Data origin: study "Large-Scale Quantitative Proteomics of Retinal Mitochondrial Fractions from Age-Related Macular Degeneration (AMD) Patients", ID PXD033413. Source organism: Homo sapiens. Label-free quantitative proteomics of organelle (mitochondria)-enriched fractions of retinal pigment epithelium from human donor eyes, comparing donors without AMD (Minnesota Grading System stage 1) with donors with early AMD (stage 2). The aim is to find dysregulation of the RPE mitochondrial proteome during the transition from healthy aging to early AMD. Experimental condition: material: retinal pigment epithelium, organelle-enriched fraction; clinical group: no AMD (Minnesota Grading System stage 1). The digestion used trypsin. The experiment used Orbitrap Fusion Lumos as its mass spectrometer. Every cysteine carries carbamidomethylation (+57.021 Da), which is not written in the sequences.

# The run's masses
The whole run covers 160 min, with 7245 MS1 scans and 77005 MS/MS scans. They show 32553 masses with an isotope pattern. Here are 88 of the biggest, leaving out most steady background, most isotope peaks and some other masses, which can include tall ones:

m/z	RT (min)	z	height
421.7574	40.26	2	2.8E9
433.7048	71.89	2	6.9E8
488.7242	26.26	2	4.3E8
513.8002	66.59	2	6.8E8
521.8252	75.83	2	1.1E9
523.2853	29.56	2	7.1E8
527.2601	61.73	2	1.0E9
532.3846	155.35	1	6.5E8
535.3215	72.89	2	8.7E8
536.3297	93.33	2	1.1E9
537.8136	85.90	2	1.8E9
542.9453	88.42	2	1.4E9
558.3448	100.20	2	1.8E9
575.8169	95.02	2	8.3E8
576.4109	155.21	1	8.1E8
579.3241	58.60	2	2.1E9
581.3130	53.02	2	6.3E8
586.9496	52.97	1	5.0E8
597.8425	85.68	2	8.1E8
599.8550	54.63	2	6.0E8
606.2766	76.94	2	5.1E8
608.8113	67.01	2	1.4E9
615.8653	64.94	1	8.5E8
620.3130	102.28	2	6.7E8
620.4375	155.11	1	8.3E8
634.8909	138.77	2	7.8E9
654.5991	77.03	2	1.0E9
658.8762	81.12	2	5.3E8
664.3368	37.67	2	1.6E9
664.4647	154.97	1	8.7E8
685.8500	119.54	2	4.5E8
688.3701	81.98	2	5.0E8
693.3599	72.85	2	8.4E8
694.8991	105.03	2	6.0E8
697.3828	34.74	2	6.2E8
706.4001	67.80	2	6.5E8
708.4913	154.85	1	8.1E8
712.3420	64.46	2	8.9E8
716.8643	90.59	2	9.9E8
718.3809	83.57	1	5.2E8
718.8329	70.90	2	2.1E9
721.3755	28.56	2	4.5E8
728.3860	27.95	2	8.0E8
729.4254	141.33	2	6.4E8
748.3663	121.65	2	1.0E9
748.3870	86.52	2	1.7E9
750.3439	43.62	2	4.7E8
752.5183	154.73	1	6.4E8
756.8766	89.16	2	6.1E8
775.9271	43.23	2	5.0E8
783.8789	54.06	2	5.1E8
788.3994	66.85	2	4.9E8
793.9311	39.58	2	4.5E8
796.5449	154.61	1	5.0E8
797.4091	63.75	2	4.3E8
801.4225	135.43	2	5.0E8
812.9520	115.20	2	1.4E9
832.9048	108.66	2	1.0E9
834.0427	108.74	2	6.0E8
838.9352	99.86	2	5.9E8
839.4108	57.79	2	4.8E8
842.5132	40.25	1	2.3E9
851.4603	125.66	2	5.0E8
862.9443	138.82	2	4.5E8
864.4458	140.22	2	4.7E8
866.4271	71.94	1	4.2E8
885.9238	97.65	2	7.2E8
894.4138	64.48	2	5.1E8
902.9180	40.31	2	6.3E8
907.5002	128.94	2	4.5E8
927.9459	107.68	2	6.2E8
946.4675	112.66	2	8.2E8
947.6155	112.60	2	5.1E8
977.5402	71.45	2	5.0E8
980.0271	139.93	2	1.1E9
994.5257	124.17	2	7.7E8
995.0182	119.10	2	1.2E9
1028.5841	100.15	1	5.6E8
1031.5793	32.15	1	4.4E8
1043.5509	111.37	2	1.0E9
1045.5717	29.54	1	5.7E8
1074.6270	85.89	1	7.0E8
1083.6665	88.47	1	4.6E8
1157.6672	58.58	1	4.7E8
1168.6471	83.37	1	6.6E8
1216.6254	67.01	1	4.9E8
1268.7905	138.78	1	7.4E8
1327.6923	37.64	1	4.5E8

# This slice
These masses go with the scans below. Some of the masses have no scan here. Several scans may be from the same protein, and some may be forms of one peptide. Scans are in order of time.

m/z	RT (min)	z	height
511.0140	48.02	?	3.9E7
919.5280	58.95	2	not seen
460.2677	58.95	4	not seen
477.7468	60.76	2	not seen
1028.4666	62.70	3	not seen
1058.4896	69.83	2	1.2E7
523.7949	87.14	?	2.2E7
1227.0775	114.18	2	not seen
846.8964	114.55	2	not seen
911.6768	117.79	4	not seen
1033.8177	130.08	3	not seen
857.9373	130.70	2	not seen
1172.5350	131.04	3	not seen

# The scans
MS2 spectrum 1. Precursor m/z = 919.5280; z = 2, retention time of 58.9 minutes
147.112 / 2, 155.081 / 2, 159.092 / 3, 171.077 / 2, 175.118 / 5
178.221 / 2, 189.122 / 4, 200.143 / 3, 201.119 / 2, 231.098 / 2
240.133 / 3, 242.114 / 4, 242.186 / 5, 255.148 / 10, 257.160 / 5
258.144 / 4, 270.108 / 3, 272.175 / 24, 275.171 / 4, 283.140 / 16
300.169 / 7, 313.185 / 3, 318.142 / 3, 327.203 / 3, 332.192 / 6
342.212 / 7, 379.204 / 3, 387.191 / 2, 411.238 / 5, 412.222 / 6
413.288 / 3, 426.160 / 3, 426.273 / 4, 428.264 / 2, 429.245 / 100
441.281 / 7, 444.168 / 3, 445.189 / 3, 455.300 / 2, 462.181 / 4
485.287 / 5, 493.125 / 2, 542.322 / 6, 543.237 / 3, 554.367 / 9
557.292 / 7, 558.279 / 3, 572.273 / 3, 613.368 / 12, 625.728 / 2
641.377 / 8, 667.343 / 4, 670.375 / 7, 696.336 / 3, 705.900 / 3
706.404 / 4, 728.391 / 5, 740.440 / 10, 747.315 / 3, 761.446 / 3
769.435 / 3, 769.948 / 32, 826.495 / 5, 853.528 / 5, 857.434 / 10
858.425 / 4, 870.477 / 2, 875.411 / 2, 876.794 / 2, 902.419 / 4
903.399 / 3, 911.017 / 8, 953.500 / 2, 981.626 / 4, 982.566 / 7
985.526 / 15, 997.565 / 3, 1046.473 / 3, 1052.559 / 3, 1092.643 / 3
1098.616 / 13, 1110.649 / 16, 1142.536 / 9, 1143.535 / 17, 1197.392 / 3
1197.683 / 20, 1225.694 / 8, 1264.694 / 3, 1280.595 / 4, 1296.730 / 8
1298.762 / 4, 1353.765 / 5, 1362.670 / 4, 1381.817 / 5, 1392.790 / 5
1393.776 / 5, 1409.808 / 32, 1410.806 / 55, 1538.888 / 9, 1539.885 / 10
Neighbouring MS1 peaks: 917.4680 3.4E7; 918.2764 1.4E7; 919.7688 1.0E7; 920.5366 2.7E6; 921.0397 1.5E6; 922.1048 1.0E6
Top hit: WLKGGVVLKEDALPGQK, 0.99
Interpreted peaks: 429.25 (y4) | 1410.81 (y14) | 1409.81 (b13) | 769.95 (y15 2+) | 272.18 (a2) | 1197.68 (y11) | 283.14 (int(PGQ)) | 1110.65 (b10) | 985.53 (y9) | 1098.62 (y10) | 613.37 (y6) | 740.44 (b7) | 1539.89 (y15 isotope) | 857.43 (y8) | 1538.89 (y15) | 1296.73 (b12) | 641.38 (b6) | 911.02 (prec-NH3 2+) | 1225.69 (b11) | 300.17 (b2) | 342.21 (int(KGGV)) | 542.32 (y5) | 412.22 (y4-NH3) | 332.19 (y3) | 826.50 (y16 2+) | 242.19 (int(LK)) | 853.53 (b8) | 485.29 (b4) | 1353.77 (y13) | 1392.79 (b13-NH3) | 257.16 (y2-H2O) | 411.24 (b3-NH3) | 1393.78 (y14-NH3) | 1381.82 (a13) | 728.39 (y7) | 258.14 (y2-NH3) | 981.63 (b9) | 275.17 (y2) | 706.40 (y14 2+ isotope) | 159.09 (W immonium) | 705.90 (y14 2+) | 1092.64 (b10-H2O) | 313.19 (int(GGVV)) | 428.26 (b3) | 147.11 (y1) | 155.08 (int(PG))

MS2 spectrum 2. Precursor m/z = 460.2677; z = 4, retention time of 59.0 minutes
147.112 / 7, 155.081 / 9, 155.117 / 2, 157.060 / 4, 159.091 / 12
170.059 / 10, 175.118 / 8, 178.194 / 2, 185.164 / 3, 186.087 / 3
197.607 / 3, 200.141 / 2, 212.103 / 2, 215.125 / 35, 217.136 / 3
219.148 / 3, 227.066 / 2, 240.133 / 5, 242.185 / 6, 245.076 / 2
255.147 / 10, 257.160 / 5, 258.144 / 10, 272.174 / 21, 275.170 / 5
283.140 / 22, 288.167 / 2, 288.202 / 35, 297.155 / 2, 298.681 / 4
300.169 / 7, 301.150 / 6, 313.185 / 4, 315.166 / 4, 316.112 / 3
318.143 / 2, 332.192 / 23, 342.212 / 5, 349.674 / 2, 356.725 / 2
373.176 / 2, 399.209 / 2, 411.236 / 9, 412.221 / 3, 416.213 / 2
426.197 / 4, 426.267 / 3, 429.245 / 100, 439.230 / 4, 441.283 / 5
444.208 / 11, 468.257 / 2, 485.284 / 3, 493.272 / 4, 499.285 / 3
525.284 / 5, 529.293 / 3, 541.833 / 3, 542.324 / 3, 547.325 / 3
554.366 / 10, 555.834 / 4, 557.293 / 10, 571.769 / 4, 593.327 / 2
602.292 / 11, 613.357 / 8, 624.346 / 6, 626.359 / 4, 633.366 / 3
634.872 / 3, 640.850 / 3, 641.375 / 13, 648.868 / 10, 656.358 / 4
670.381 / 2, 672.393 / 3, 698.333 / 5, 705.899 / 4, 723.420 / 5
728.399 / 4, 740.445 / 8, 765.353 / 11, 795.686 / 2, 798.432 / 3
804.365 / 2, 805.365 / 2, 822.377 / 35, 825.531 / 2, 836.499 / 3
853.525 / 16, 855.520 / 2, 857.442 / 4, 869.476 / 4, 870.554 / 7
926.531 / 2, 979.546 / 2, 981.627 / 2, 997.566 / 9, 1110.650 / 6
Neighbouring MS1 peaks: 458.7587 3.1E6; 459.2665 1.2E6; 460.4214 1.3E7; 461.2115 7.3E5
The same neutral mass as scan 1, in a different charge state and at about the same time. Recurring here: scan 1's y2, y3, y4, y5, y6, y7, y8 and y14 2+.
Top hit: WLKGGVVLKEDALPGQK, 0.99
Interpreted peaks: 429.25 (y4) | 215.13 (y4 2+) | 332.19 (y3) | 283.14 (int(PGQ)) | 272.17 (a2) | 853.53 (b8) | 641.38 (b6) | 159.09 (W immonium) | 444.21 (int(KEDA)) | 648.87 (b12 2+) | 258.14 (y2-NH3) | 155.08 (int(PG)) | 411.24 (b3-NH3) | 613.36 (y6) | 740.45 (b7) | 300.17 (b2) | 147.11 (y1) | 1110.65 (b10) | 624.35 (b6-NH3) | 242.19 (int(LK)) | 257.16 (y2-H2O) | 275.17 (y2) | 723.42 (b7-NH3) | 342.21 (int(KGGV)) | 525.28 (b5-NH3) | 857.44 (y8) | 705.90 (y14 2+) | 555.83 (b10 2+) | 313.19 (int(GGVV)) | 493.27 (y9 2+) | 315.17 (y3-NH3) | 728.40 (y7) | 542.32 (y5) | 316.11 (int(EDA)) | 485.28 (b4) | 186.09 (int(GQ)) | 547.33 (b10-NH3 2+) | 836.50 (b8-NH3) | 412.22 (y4-NH3) | 981.63 (b9) | 468.26 (b4-NH3) | 245.08 (int(ED)) | 825.53 (a8) | 227.07 (int(ED-H2O))

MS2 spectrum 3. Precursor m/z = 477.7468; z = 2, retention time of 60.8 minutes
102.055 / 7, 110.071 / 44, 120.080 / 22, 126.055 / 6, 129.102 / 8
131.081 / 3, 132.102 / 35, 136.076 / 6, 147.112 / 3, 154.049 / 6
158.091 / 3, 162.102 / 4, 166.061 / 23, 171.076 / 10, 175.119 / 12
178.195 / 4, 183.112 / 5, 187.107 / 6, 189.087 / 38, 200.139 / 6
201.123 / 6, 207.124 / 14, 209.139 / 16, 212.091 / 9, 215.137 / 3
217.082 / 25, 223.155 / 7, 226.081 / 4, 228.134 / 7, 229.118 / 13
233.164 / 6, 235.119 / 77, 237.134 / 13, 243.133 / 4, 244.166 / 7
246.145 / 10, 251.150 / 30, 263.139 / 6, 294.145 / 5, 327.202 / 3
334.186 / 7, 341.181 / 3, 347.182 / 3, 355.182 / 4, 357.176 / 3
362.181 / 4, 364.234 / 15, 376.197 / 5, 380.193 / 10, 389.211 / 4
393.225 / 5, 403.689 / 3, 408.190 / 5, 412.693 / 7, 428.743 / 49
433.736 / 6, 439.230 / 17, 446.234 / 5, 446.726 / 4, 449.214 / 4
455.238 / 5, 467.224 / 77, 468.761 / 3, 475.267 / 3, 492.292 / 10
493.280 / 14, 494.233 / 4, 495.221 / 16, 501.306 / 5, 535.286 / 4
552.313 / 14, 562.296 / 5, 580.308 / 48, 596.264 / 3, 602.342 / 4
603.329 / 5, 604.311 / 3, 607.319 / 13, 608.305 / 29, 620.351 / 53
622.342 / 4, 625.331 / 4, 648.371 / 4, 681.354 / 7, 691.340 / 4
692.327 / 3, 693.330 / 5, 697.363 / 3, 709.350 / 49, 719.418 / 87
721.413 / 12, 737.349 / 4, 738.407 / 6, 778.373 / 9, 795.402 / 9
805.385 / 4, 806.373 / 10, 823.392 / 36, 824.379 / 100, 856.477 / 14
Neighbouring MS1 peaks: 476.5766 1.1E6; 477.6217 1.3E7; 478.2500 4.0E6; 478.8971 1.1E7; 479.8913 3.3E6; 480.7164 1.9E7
Top hit: SELHIENL, 0.99
Interpreted peaks: 467.22 (b4) | 709.35 (b6) | 580.31 (b5) | 110.07 (H immonium) | 189.09 (a2) | 823.39 (b7) | 132.10 (y1) | 608.31 (y5-NH3) | 217.08 (b2) | 439.23 (a4) | 364.23 (int(LHI)) | 493.28 (int(ELHI)) | 552.31 (a5) | 607.32 (y5-H2O) | 229.12 (y2-NH3) | 380.19 (int(ELH)) | 806.37 (b7-NH3) | 246.15 (y2) | 795.40 (a7) | 228.13 (y2-H2O) | 681.35 (a6) | 102.06 (E immonium) | 738.41 (y6) | 562.30 (b5-H2O) | 494.23 (int(HIEN)) | 449.21 (b4-H2O) | 355.18 (b6 2+) | 805.39 (b7-H2O) | 625.33 (y5) | 362.18 (int(ELH-H2O)) | 691.34 (b6-H2O) | 403.69 (b7-NH3 2+) | 357.18 (y3-H2O)

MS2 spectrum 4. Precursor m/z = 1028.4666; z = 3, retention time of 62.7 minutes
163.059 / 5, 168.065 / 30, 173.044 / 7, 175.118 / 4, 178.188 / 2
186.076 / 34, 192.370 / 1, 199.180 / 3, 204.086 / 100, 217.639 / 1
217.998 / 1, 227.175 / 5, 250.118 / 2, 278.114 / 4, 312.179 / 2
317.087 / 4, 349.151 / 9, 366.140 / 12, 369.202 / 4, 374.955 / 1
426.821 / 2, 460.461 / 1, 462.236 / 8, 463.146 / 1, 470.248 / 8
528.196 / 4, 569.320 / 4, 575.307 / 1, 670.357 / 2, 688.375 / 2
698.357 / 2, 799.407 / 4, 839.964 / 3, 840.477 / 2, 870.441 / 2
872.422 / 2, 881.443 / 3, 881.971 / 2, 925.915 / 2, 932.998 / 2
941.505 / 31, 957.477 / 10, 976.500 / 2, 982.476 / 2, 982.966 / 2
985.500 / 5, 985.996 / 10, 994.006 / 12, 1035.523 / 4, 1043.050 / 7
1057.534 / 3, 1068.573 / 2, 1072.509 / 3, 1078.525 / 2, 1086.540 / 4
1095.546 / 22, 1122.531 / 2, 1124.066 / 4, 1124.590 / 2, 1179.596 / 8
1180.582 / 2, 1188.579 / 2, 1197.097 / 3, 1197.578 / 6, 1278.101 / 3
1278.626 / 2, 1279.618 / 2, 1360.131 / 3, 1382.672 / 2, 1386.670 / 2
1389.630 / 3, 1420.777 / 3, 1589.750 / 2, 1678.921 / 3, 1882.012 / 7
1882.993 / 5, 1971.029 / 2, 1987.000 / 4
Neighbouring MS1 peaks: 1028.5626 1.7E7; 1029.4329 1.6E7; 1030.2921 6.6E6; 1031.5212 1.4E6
Top hit: ILLTCSLN(HexNAc3Hex3)DSATEVTGHR picked at isotope +1, 0.90
Interpreted peaks: 204.09 (ox HexNAc) | 186.08 (ox HexNAc-H2O) | 168.07 (ox HexNAc-2H2O) | 1095.55 (Y1 2+) | 994.01 (Y0 2+) | 366.14 (ox HexHexNAc) | 957.48 (y9) | 470.25 (y4) | 227.18 (b2) | 1987.00 (Y0) | 175.12 (y1) | 369.20 (y3) | 799.41 (y7) | 569.32 (y5) | 528.20 (ox Hex2HexNAc) | 1072.51 (y10) | 1197.10 (Y2 2+) | 199.18 (a2) | 1278.10 (Y3 2+) | 1188.58 (b11) | 870.44 (y8) | 698.36 (y6) | 670.36 (b6-H2O) | 1386.67 (y13) | 312.18 (y2) | 688.38 (b6)

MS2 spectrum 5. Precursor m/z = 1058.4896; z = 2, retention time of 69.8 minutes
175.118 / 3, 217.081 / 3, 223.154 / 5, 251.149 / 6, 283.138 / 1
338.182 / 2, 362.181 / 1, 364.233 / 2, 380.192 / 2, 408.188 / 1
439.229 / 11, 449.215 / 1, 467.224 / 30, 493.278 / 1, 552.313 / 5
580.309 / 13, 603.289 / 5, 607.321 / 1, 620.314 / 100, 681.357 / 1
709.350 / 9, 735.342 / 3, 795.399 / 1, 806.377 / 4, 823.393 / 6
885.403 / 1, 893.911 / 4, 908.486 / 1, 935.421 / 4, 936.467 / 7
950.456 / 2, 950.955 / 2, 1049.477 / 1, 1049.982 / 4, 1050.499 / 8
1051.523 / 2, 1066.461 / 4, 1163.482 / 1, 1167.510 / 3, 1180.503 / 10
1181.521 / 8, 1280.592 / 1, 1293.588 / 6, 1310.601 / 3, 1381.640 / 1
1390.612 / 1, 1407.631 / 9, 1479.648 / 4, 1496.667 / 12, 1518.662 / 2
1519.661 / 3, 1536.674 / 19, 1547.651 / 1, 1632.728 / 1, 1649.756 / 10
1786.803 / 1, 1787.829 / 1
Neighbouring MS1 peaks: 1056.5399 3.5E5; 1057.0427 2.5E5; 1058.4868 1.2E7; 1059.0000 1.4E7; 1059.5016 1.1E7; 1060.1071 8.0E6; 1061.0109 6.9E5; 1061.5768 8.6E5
Compared with scan 3, this peptide measures about 1161.49 Da heavier. Shared peaks include that scan's b2, b4, b5, b6 and b7. Shifted by that mass: scan 3's y1 to 1293.59 (y11 here), y2 to 1407.63 (y12 here), y5 to 1786.80 (y15 here).
Top hit: SELHIENLNMEADPGQYR, 0.99
Interpreted peaks: 620.31 (y5) | 467.22 (b4) | 1536.67 (y13) | 580.31 (b5) | 1496.67 (b13) | 439.23 (a4) | 1649.76 (y14) | 1180.50 (y10) | 709.35 (b6) | 1407.63 (y12) | 251.15 (int(LH)) | 823.39 (b7) | 1293.59 (y11) | 552.31 (a5) | 603.29 (y5-NH3) | 223.15 (int(LH-CO)) | 893.91 (y15 2+) | 1066.46 (y9) | 806.38 (y7) | 935.42 (y8) | 1479.65 (b13-NH3) | 1049.98 (prec-NH3 2+) | 1519.66 (y13-H2O isotope) | 735.34 (y6) | 175.12 (y1) | 217.08 (b2) | 1310.60 (b11) | 338.18 (y2) | 950.96 (y16 2+ isotope) | 364.23 (int(LHI)) | 1518.66 (y13-H2O) | 380.19 (int(ELH)) | 950.46 (y16 2+) | 1163.48 (y10-NH3) | 362.18 (int(ELH-H2O)) | 1381.64 (b12) | 1786.80 (y15) | 449.22 (b4-H2O) | 1049.48 (prec-H2O 2+) | 493.28 (int(ELHI)) | 1390.61 (y12-NH3) | 795.40 (a7) | 1632.73 (b15-H2O) | 885.40 (y15-NH3 2+) | 681.36 (a6) | 283.14 (int(PGQ))

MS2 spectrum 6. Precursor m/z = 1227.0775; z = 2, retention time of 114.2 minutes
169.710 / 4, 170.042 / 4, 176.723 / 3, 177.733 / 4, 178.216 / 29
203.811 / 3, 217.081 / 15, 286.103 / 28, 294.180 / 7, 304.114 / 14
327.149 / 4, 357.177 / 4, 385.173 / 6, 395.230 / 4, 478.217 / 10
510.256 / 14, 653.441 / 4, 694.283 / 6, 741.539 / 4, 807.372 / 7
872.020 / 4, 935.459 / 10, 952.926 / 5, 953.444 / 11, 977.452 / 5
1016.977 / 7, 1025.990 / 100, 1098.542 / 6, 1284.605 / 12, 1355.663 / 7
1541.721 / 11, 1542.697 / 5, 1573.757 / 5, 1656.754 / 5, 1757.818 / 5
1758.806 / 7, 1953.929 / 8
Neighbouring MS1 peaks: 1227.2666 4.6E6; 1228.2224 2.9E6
Top hit: SESVPPVTDWAWYKITDSEDK, 0.99
Interpreted peaks: 1025.99 (y17 2+) | 286.10 (b3-H2O) | 217.08 (b2) | 510.26 (int(PPVTD)) | 304.11 (b3) | 1284.61 (y10) | 1541.72 (y12) | 478.22 (y4) | 935.46 (y8) | 1953.93 (y16) | 807.37 (y7) | 1016.98 (y17-H2O 2+) | 294.18 (int(VPP)) | 1758.81 (y14 isotope) | 1355.66 (y11) | 385.17 (b4-H2O) | 694.28 (y6) | 1098.54 (y9) | 1757.82 (y14) | 977.45 (y16 2+) | 1656.75 (y13) | 395.23 (int(PPVT))

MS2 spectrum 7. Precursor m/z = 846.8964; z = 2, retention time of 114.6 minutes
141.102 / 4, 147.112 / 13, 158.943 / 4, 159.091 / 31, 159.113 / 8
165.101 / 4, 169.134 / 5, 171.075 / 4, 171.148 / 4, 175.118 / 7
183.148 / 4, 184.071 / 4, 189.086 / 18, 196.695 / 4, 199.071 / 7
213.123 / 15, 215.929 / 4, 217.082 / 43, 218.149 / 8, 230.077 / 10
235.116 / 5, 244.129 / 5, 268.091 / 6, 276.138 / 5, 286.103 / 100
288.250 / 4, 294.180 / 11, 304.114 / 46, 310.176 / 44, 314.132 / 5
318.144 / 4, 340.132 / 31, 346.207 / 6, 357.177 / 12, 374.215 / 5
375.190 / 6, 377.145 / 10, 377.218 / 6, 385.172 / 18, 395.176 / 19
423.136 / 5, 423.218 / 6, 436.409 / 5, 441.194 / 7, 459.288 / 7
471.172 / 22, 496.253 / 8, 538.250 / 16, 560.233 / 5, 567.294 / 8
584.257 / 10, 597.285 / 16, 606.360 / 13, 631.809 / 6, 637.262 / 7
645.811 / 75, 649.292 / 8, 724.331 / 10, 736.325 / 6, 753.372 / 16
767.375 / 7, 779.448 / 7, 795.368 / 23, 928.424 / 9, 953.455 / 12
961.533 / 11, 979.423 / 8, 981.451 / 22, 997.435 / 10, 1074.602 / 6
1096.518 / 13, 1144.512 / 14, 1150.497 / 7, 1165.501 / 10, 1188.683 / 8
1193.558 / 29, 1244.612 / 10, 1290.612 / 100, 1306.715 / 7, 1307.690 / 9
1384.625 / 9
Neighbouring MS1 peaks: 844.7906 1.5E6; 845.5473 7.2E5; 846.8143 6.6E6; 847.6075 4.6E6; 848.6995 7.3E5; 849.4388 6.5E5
Relative to scan 6, the neutral mass is about 760.36 Da lighter. Recurring here: scan 6's b2 and b3. Moved by the same mass, divided by the ion's charge: that scan's y14 to 997.44 (y7 here), y16 to 1193.56 (y9 here), y17 2+ to 645.81 (y10 2+ here).
Top hit: SESVPPVT(fo)DWAWYK, 0.90
Interpreted peaks: 286.10 (b3-H2O) | 1290.61 (y10) | 645.81 (y10 2+) | 304.11 (b3) | 310.18 (y2) | 217.08 (b2) | 159.09 (W immonium) | 1193.56 (y9) | 189.09 (a2) | 385.17 (b4-H2O) | 753.37 (y5) | 597.29 (b6) | 538.25 (int(PPVT(fo)D)) | 147.11 (y1) | 1096.52 (y8) | 294.18 (int(VPP)) | 997.44 (y7) | 724.33 (int(PPVT(fo)DW)) | 979.42 (y7-H2O) | 496.25 (y3) | 567.29 (y4) | 441.19 (int(PVT(fo)D)) | 199.07 (b2-H2O)

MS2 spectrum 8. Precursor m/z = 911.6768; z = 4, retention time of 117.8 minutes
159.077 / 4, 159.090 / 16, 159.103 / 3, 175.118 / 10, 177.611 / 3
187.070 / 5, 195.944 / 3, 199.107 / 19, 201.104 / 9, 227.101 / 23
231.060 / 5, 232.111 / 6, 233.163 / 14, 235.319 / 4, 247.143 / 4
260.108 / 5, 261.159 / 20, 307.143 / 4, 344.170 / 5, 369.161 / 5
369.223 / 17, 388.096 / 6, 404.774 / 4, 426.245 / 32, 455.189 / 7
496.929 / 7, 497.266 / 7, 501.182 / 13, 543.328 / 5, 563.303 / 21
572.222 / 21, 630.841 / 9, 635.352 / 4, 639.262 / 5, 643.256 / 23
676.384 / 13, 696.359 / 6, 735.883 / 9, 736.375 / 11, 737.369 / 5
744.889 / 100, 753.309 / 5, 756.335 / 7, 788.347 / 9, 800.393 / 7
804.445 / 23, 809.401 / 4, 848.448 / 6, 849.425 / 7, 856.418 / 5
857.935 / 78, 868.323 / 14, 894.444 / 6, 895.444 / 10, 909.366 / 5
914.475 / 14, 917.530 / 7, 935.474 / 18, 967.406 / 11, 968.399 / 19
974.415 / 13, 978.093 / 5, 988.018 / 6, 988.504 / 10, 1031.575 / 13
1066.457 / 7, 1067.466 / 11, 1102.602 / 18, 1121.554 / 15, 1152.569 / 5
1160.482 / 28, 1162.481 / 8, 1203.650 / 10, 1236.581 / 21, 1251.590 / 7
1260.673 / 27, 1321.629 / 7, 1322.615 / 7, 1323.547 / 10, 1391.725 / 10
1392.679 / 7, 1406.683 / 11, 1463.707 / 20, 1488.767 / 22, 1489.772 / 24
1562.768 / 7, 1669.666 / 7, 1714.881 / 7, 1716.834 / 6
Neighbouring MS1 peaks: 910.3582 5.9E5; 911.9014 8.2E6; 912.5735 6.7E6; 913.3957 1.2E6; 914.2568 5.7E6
Top hit: KVDSDDQWGEYSCVFLPEPMGTANIQLHGPPR, 0.99
Interpreted peaks: 744.89 (y14 2+) | 857.94 (y16 2+) | 426.25 (y4) | 1160.48 (b10) | 1260.67 (y12) | 1489.77 (y14 isotope) | 804.45 (y7) | 227.10 (int(PE)) | 643.26 (b6-NH3) | 1488.77 (y14) | 563.30 (y5) | 261.16 (int(FL)) | 199.11 (int(PE-CO)) | 1102.60 (y10) | 369.22 (y3) | 159.09 (W immonium) | 914.48 (y17 2+) | 233.16 (int(FL-CO)) | 974.42 (b8) | 676.38 (y6) | 1031.58 (y9) | 736.38 (y14-NH3 2+) | 1323.55 (b11) | 1391.73 (y13) | 175.12 (y1) | 1203.65 (y11) | 630.84 (y12 2+) | 788.35 (b7) | 735.88 (y14-H2O 2+) | 1714.88 (y16) | 497.27 (y14 3+ isotope) | 1669.67 (b14) | 849.43 (y16-NH3 2+) | 800.39 (y15-H2O 2+) | 917.53 (y8) | 496.93 (y14 3+) | 988.02 (y18 2+) | 232.11 (int(CV-CO)) | 696.36 (y13 2+) | 1152.57 (y21-NH3 2+) | 260.11 (int(CV)) | 187.07 (int(GE)) | 231.06 (int(DD)) | 247.14 (int(VF)) | 809.40 (y15 2+) | 159.08 (int(GT))

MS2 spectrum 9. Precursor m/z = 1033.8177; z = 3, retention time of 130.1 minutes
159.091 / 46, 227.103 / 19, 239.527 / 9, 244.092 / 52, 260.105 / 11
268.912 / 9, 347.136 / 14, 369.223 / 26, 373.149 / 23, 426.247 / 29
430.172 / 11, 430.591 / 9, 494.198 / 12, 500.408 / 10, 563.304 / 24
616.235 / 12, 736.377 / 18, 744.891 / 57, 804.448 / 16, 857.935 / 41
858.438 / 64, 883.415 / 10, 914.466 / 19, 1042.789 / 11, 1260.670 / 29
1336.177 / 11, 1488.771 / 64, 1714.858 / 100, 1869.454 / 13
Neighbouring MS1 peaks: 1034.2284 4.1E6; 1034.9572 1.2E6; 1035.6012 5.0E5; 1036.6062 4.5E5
Compared with scan 8, the neutral mass is about 544.25 Da lighter. The peaks in common include scan 8's y5, y7, y12, y14, y14 2+, y16, y16 2+ and y17 2+. Moved by the same mass: scan 8's b8 to 430.17 (b3 here), b10 to 616.24 (b5 here).
Top hit: DQWGEYSCVFLPEPMGTANIQLHGPPR, 0.90
Interpreted peaks: 1714.86 (y16) | 1488.77 (y14) | 858.44 (y16 2+ isotope) | 744.89 (y14 2+) | 244.09 (b2) | 159.09 (W immonium) | 857.94 (y16 2+) | 1260.67 (y12) | 426.25 (y4) | 369.22 (y3) | 563.30 (y5) | 373.15 (int(WGE)) | 227.10 (int(PE)) | 914.47 (y17 2+) | 736.38 (y14-NH3 2+) | 804.45 (y7) | 347.14 (int(SCV)) | 616.24 (b5) | 260.11 (int(CV)) | 430.17 (b3)

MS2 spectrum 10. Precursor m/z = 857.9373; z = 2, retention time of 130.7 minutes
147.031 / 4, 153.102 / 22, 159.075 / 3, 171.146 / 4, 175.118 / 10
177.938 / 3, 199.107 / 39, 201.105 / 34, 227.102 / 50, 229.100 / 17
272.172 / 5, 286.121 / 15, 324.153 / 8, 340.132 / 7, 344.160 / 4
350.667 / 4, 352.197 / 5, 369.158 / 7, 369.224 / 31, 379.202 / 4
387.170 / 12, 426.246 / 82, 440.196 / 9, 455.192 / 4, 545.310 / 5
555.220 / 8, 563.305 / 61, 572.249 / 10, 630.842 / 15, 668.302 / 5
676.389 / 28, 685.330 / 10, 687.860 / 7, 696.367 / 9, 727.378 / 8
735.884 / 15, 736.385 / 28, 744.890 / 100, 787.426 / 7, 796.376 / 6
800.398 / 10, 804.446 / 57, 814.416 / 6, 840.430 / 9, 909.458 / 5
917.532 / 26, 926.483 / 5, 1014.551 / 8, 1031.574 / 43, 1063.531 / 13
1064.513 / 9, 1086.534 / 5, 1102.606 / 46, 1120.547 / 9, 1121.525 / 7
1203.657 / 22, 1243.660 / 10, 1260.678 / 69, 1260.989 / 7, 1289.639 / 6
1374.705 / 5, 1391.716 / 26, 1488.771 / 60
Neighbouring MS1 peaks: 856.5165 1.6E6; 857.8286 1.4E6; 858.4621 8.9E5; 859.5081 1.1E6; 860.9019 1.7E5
Relative to scan 9, this peptide measures about 1384.57 Da lighter. Recurring here: that scan's y3, y4, y5, y7, y12, y14 and y14 2+.
Top hit: PEPMGTANIQLHGPPR, 0.99
Interpreted peaks: 744.89 (y14 2+) | 426.25 (y4) | 1260.68 (y12) | 563.31 (y5) | 1488.77 (y14) | 804.45 (y7) | 227.10 (b2) | 1102.61 (y10) | 1031.57 (y9) | 199.11 (a2) | 201.11 (int(PM-CO)) | 369.22 (y3) | 676.39 (y6) | 1391.72 (y13) | 917.53 (y8) | 1203.66 (y11) | 229.10 (int(PM)) | 735.88 (y14-H2O 2+) | 286.12 (int(PMG)) | 630.84 (y12 2+) | 387.17 (int(PMGT)) | 175.12 (y1) | 572.25 (int(PMGTAN)) | 1243.66 (y12-NH3) | 800.40 (y15-H2O 2+) | 696.37 (y13 2+) | 324.15 (b3) | 1014.55 (y9-NH3) | 787.43 (y7-NH3) | 1289.64 (b12) | 352.20 (y3-NH3) | 1374.71 (y13-NH3) | 272.17 (y2) | 455.19 (b4) | 159.08 (int(GT))

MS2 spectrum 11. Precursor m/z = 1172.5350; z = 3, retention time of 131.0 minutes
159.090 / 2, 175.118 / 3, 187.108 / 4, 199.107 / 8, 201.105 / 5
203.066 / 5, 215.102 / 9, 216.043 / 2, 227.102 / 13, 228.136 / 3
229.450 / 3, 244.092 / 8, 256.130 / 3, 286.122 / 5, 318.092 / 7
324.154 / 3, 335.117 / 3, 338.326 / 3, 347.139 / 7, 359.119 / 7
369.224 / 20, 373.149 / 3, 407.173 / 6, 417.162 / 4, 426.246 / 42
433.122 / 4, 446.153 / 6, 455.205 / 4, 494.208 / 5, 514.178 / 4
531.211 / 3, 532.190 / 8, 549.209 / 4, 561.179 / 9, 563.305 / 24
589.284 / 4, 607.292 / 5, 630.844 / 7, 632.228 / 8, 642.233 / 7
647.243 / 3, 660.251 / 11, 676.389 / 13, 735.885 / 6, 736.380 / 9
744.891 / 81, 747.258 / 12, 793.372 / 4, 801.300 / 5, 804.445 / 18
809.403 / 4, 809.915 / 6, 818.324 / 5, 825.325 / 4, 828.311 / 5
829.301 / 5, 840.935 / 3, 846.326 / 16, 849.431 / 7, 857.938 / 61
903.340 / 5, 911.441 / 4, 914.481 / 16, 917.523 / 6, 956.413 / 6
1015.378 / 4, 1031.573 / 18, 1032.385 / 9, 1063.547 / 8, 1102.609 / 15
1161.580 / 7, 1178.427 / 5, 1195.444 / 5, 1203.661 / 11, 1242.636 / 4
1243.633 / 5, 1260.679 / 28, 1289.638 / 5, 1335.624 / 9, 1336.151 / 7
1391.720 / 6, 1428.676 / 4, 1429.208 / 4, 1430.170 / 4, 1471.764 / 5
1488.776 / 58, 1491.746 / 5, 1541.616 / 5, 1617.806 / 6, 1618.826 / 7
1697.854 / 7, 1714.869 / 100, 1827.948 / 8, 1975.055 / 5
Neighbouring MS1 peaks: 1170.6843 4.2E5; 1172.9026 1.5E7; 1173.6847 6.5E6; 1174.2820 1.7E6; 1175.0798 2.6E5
Relative to scan 8, this peptide measures about 128.09 Da lighter. Recurring here: scan 8's y12 2+, y13, y14, y14 2+, y15 2+, y16, y16 2+ and y17 2+. Shifted by that mass: that scan's b7 to 660.25 (b6 here), b8 to 846.33 (b7 here), b10 to 1032.39 (b9 here), b11 to 1195.44 (b10 here).
Top hit: VDSDDQWGEYSCVFLPEPMGTANIQLHGPPR, 0.99
Interpreted peaks: 1714.87 (y16) | 744.89 (y14 2+) | 857.94 (y16 2+) | 1488.78 (y14) | 426.25 (y4) | 1260.68 (y12) | 563.31 (y5) | 369.22 (y3) | 1031.57 (y9) | 804.45 (y7) | 846.33 (b7) | 914.48 (y17 2+) | 1102.61 (y10) | 676.39 (y6) | 227.10 (int(PE)) | 660.25 (b6) | 1203.66 (y11) | 736.38 (y14-NH3 2+) | 1335.62 (y24 2+) | 215.10 (b2) | 1032.39 (b9) | 244.09 (int(DQ)) | 199.11 (int(PE-CO)) | 1827.95 (y17) | 532.19 (b5) | 318.09 (int(DSD)) | 1697.85 (y16-NH3) | 359.12 (int(DDQ)) | 630.84 (y12 2+) | 642.23 (b6-H2O) | 347.14 (int(SCV)) | 849.43 (y16-NH3 2+) | 407.17 (int(CVF)) | 917.52 (y8) | 735.89 (y14-H2O 2+) | 1391.72 (y13) | 446.15 (int(SDDQ)) | 1617.81 (y15) | 1471.76 (y14-NH3) | 828.31 (b7-H2O) | 829.30 (b7-NH3) | 1178.43 (b10-NH3) | 903.34 (b8) | 286.12 (int(PMG)) | 494.21 (int(SCVF)) | 203.07 (int(DS)) | 1195.44 (b10) | 514.18 (b5-H2O) | 417.16 (b4) | 1015.38 (b9-NH3) | 1428.68 (y25 2+) | 433.12 (int(DSDD)) | 187.11 (a2) | 809.40 (y15 2+) | 373.15 (int(WGE)) | 324.15 (int(PEP)) | 175.12 (y1) | 228.14 (int(NI)) | 159.09 (W immonium)

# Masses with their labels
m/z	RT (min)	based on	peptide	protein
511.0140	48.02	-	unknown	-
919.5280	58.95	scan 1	WLKGGVVLKEDALPGQK	BSG
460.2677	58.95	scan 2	WLKGGVVLKEDALPGQK	BSG
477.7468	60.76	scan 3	SELHIENL	BSG
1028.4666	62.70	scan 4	ILLTCSLN(HexNAc3Hex3)DSATEVTGHR picked at isotope +1	BSG
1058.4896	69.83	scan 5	SELHIENLNMEADPGQYR	BSG
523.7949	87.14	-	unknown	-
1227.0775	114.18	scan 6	SESVPPVTDWAWYKITDSEDK	BSG
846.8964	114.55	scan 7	SESVPPVT(fo)DWAWYK	BSG
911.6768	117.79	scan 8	KVDSDDQWGEYSCVFLPEPMGTANIQLHGPPR	BSG
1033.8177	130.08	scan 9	DQWGEYSCVFLPEPMGTANIQLHGPPR	BSG
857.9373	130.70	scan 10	PEPMGTANIQLHGPPR	BSG
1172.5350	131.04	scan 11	VDSDDQWGEYSCVFLPEPMGTANIQLHGPPR	BSG

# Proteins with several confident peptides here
- Scans 1, 2, 3, 4, 5, 6, 7, 8, 9, 10 and 11: 10 peptides of Basigin (BSG, P35613). These scans cover residues 153-187, 191-222, 244-264 and 283-300 of its 385 residues.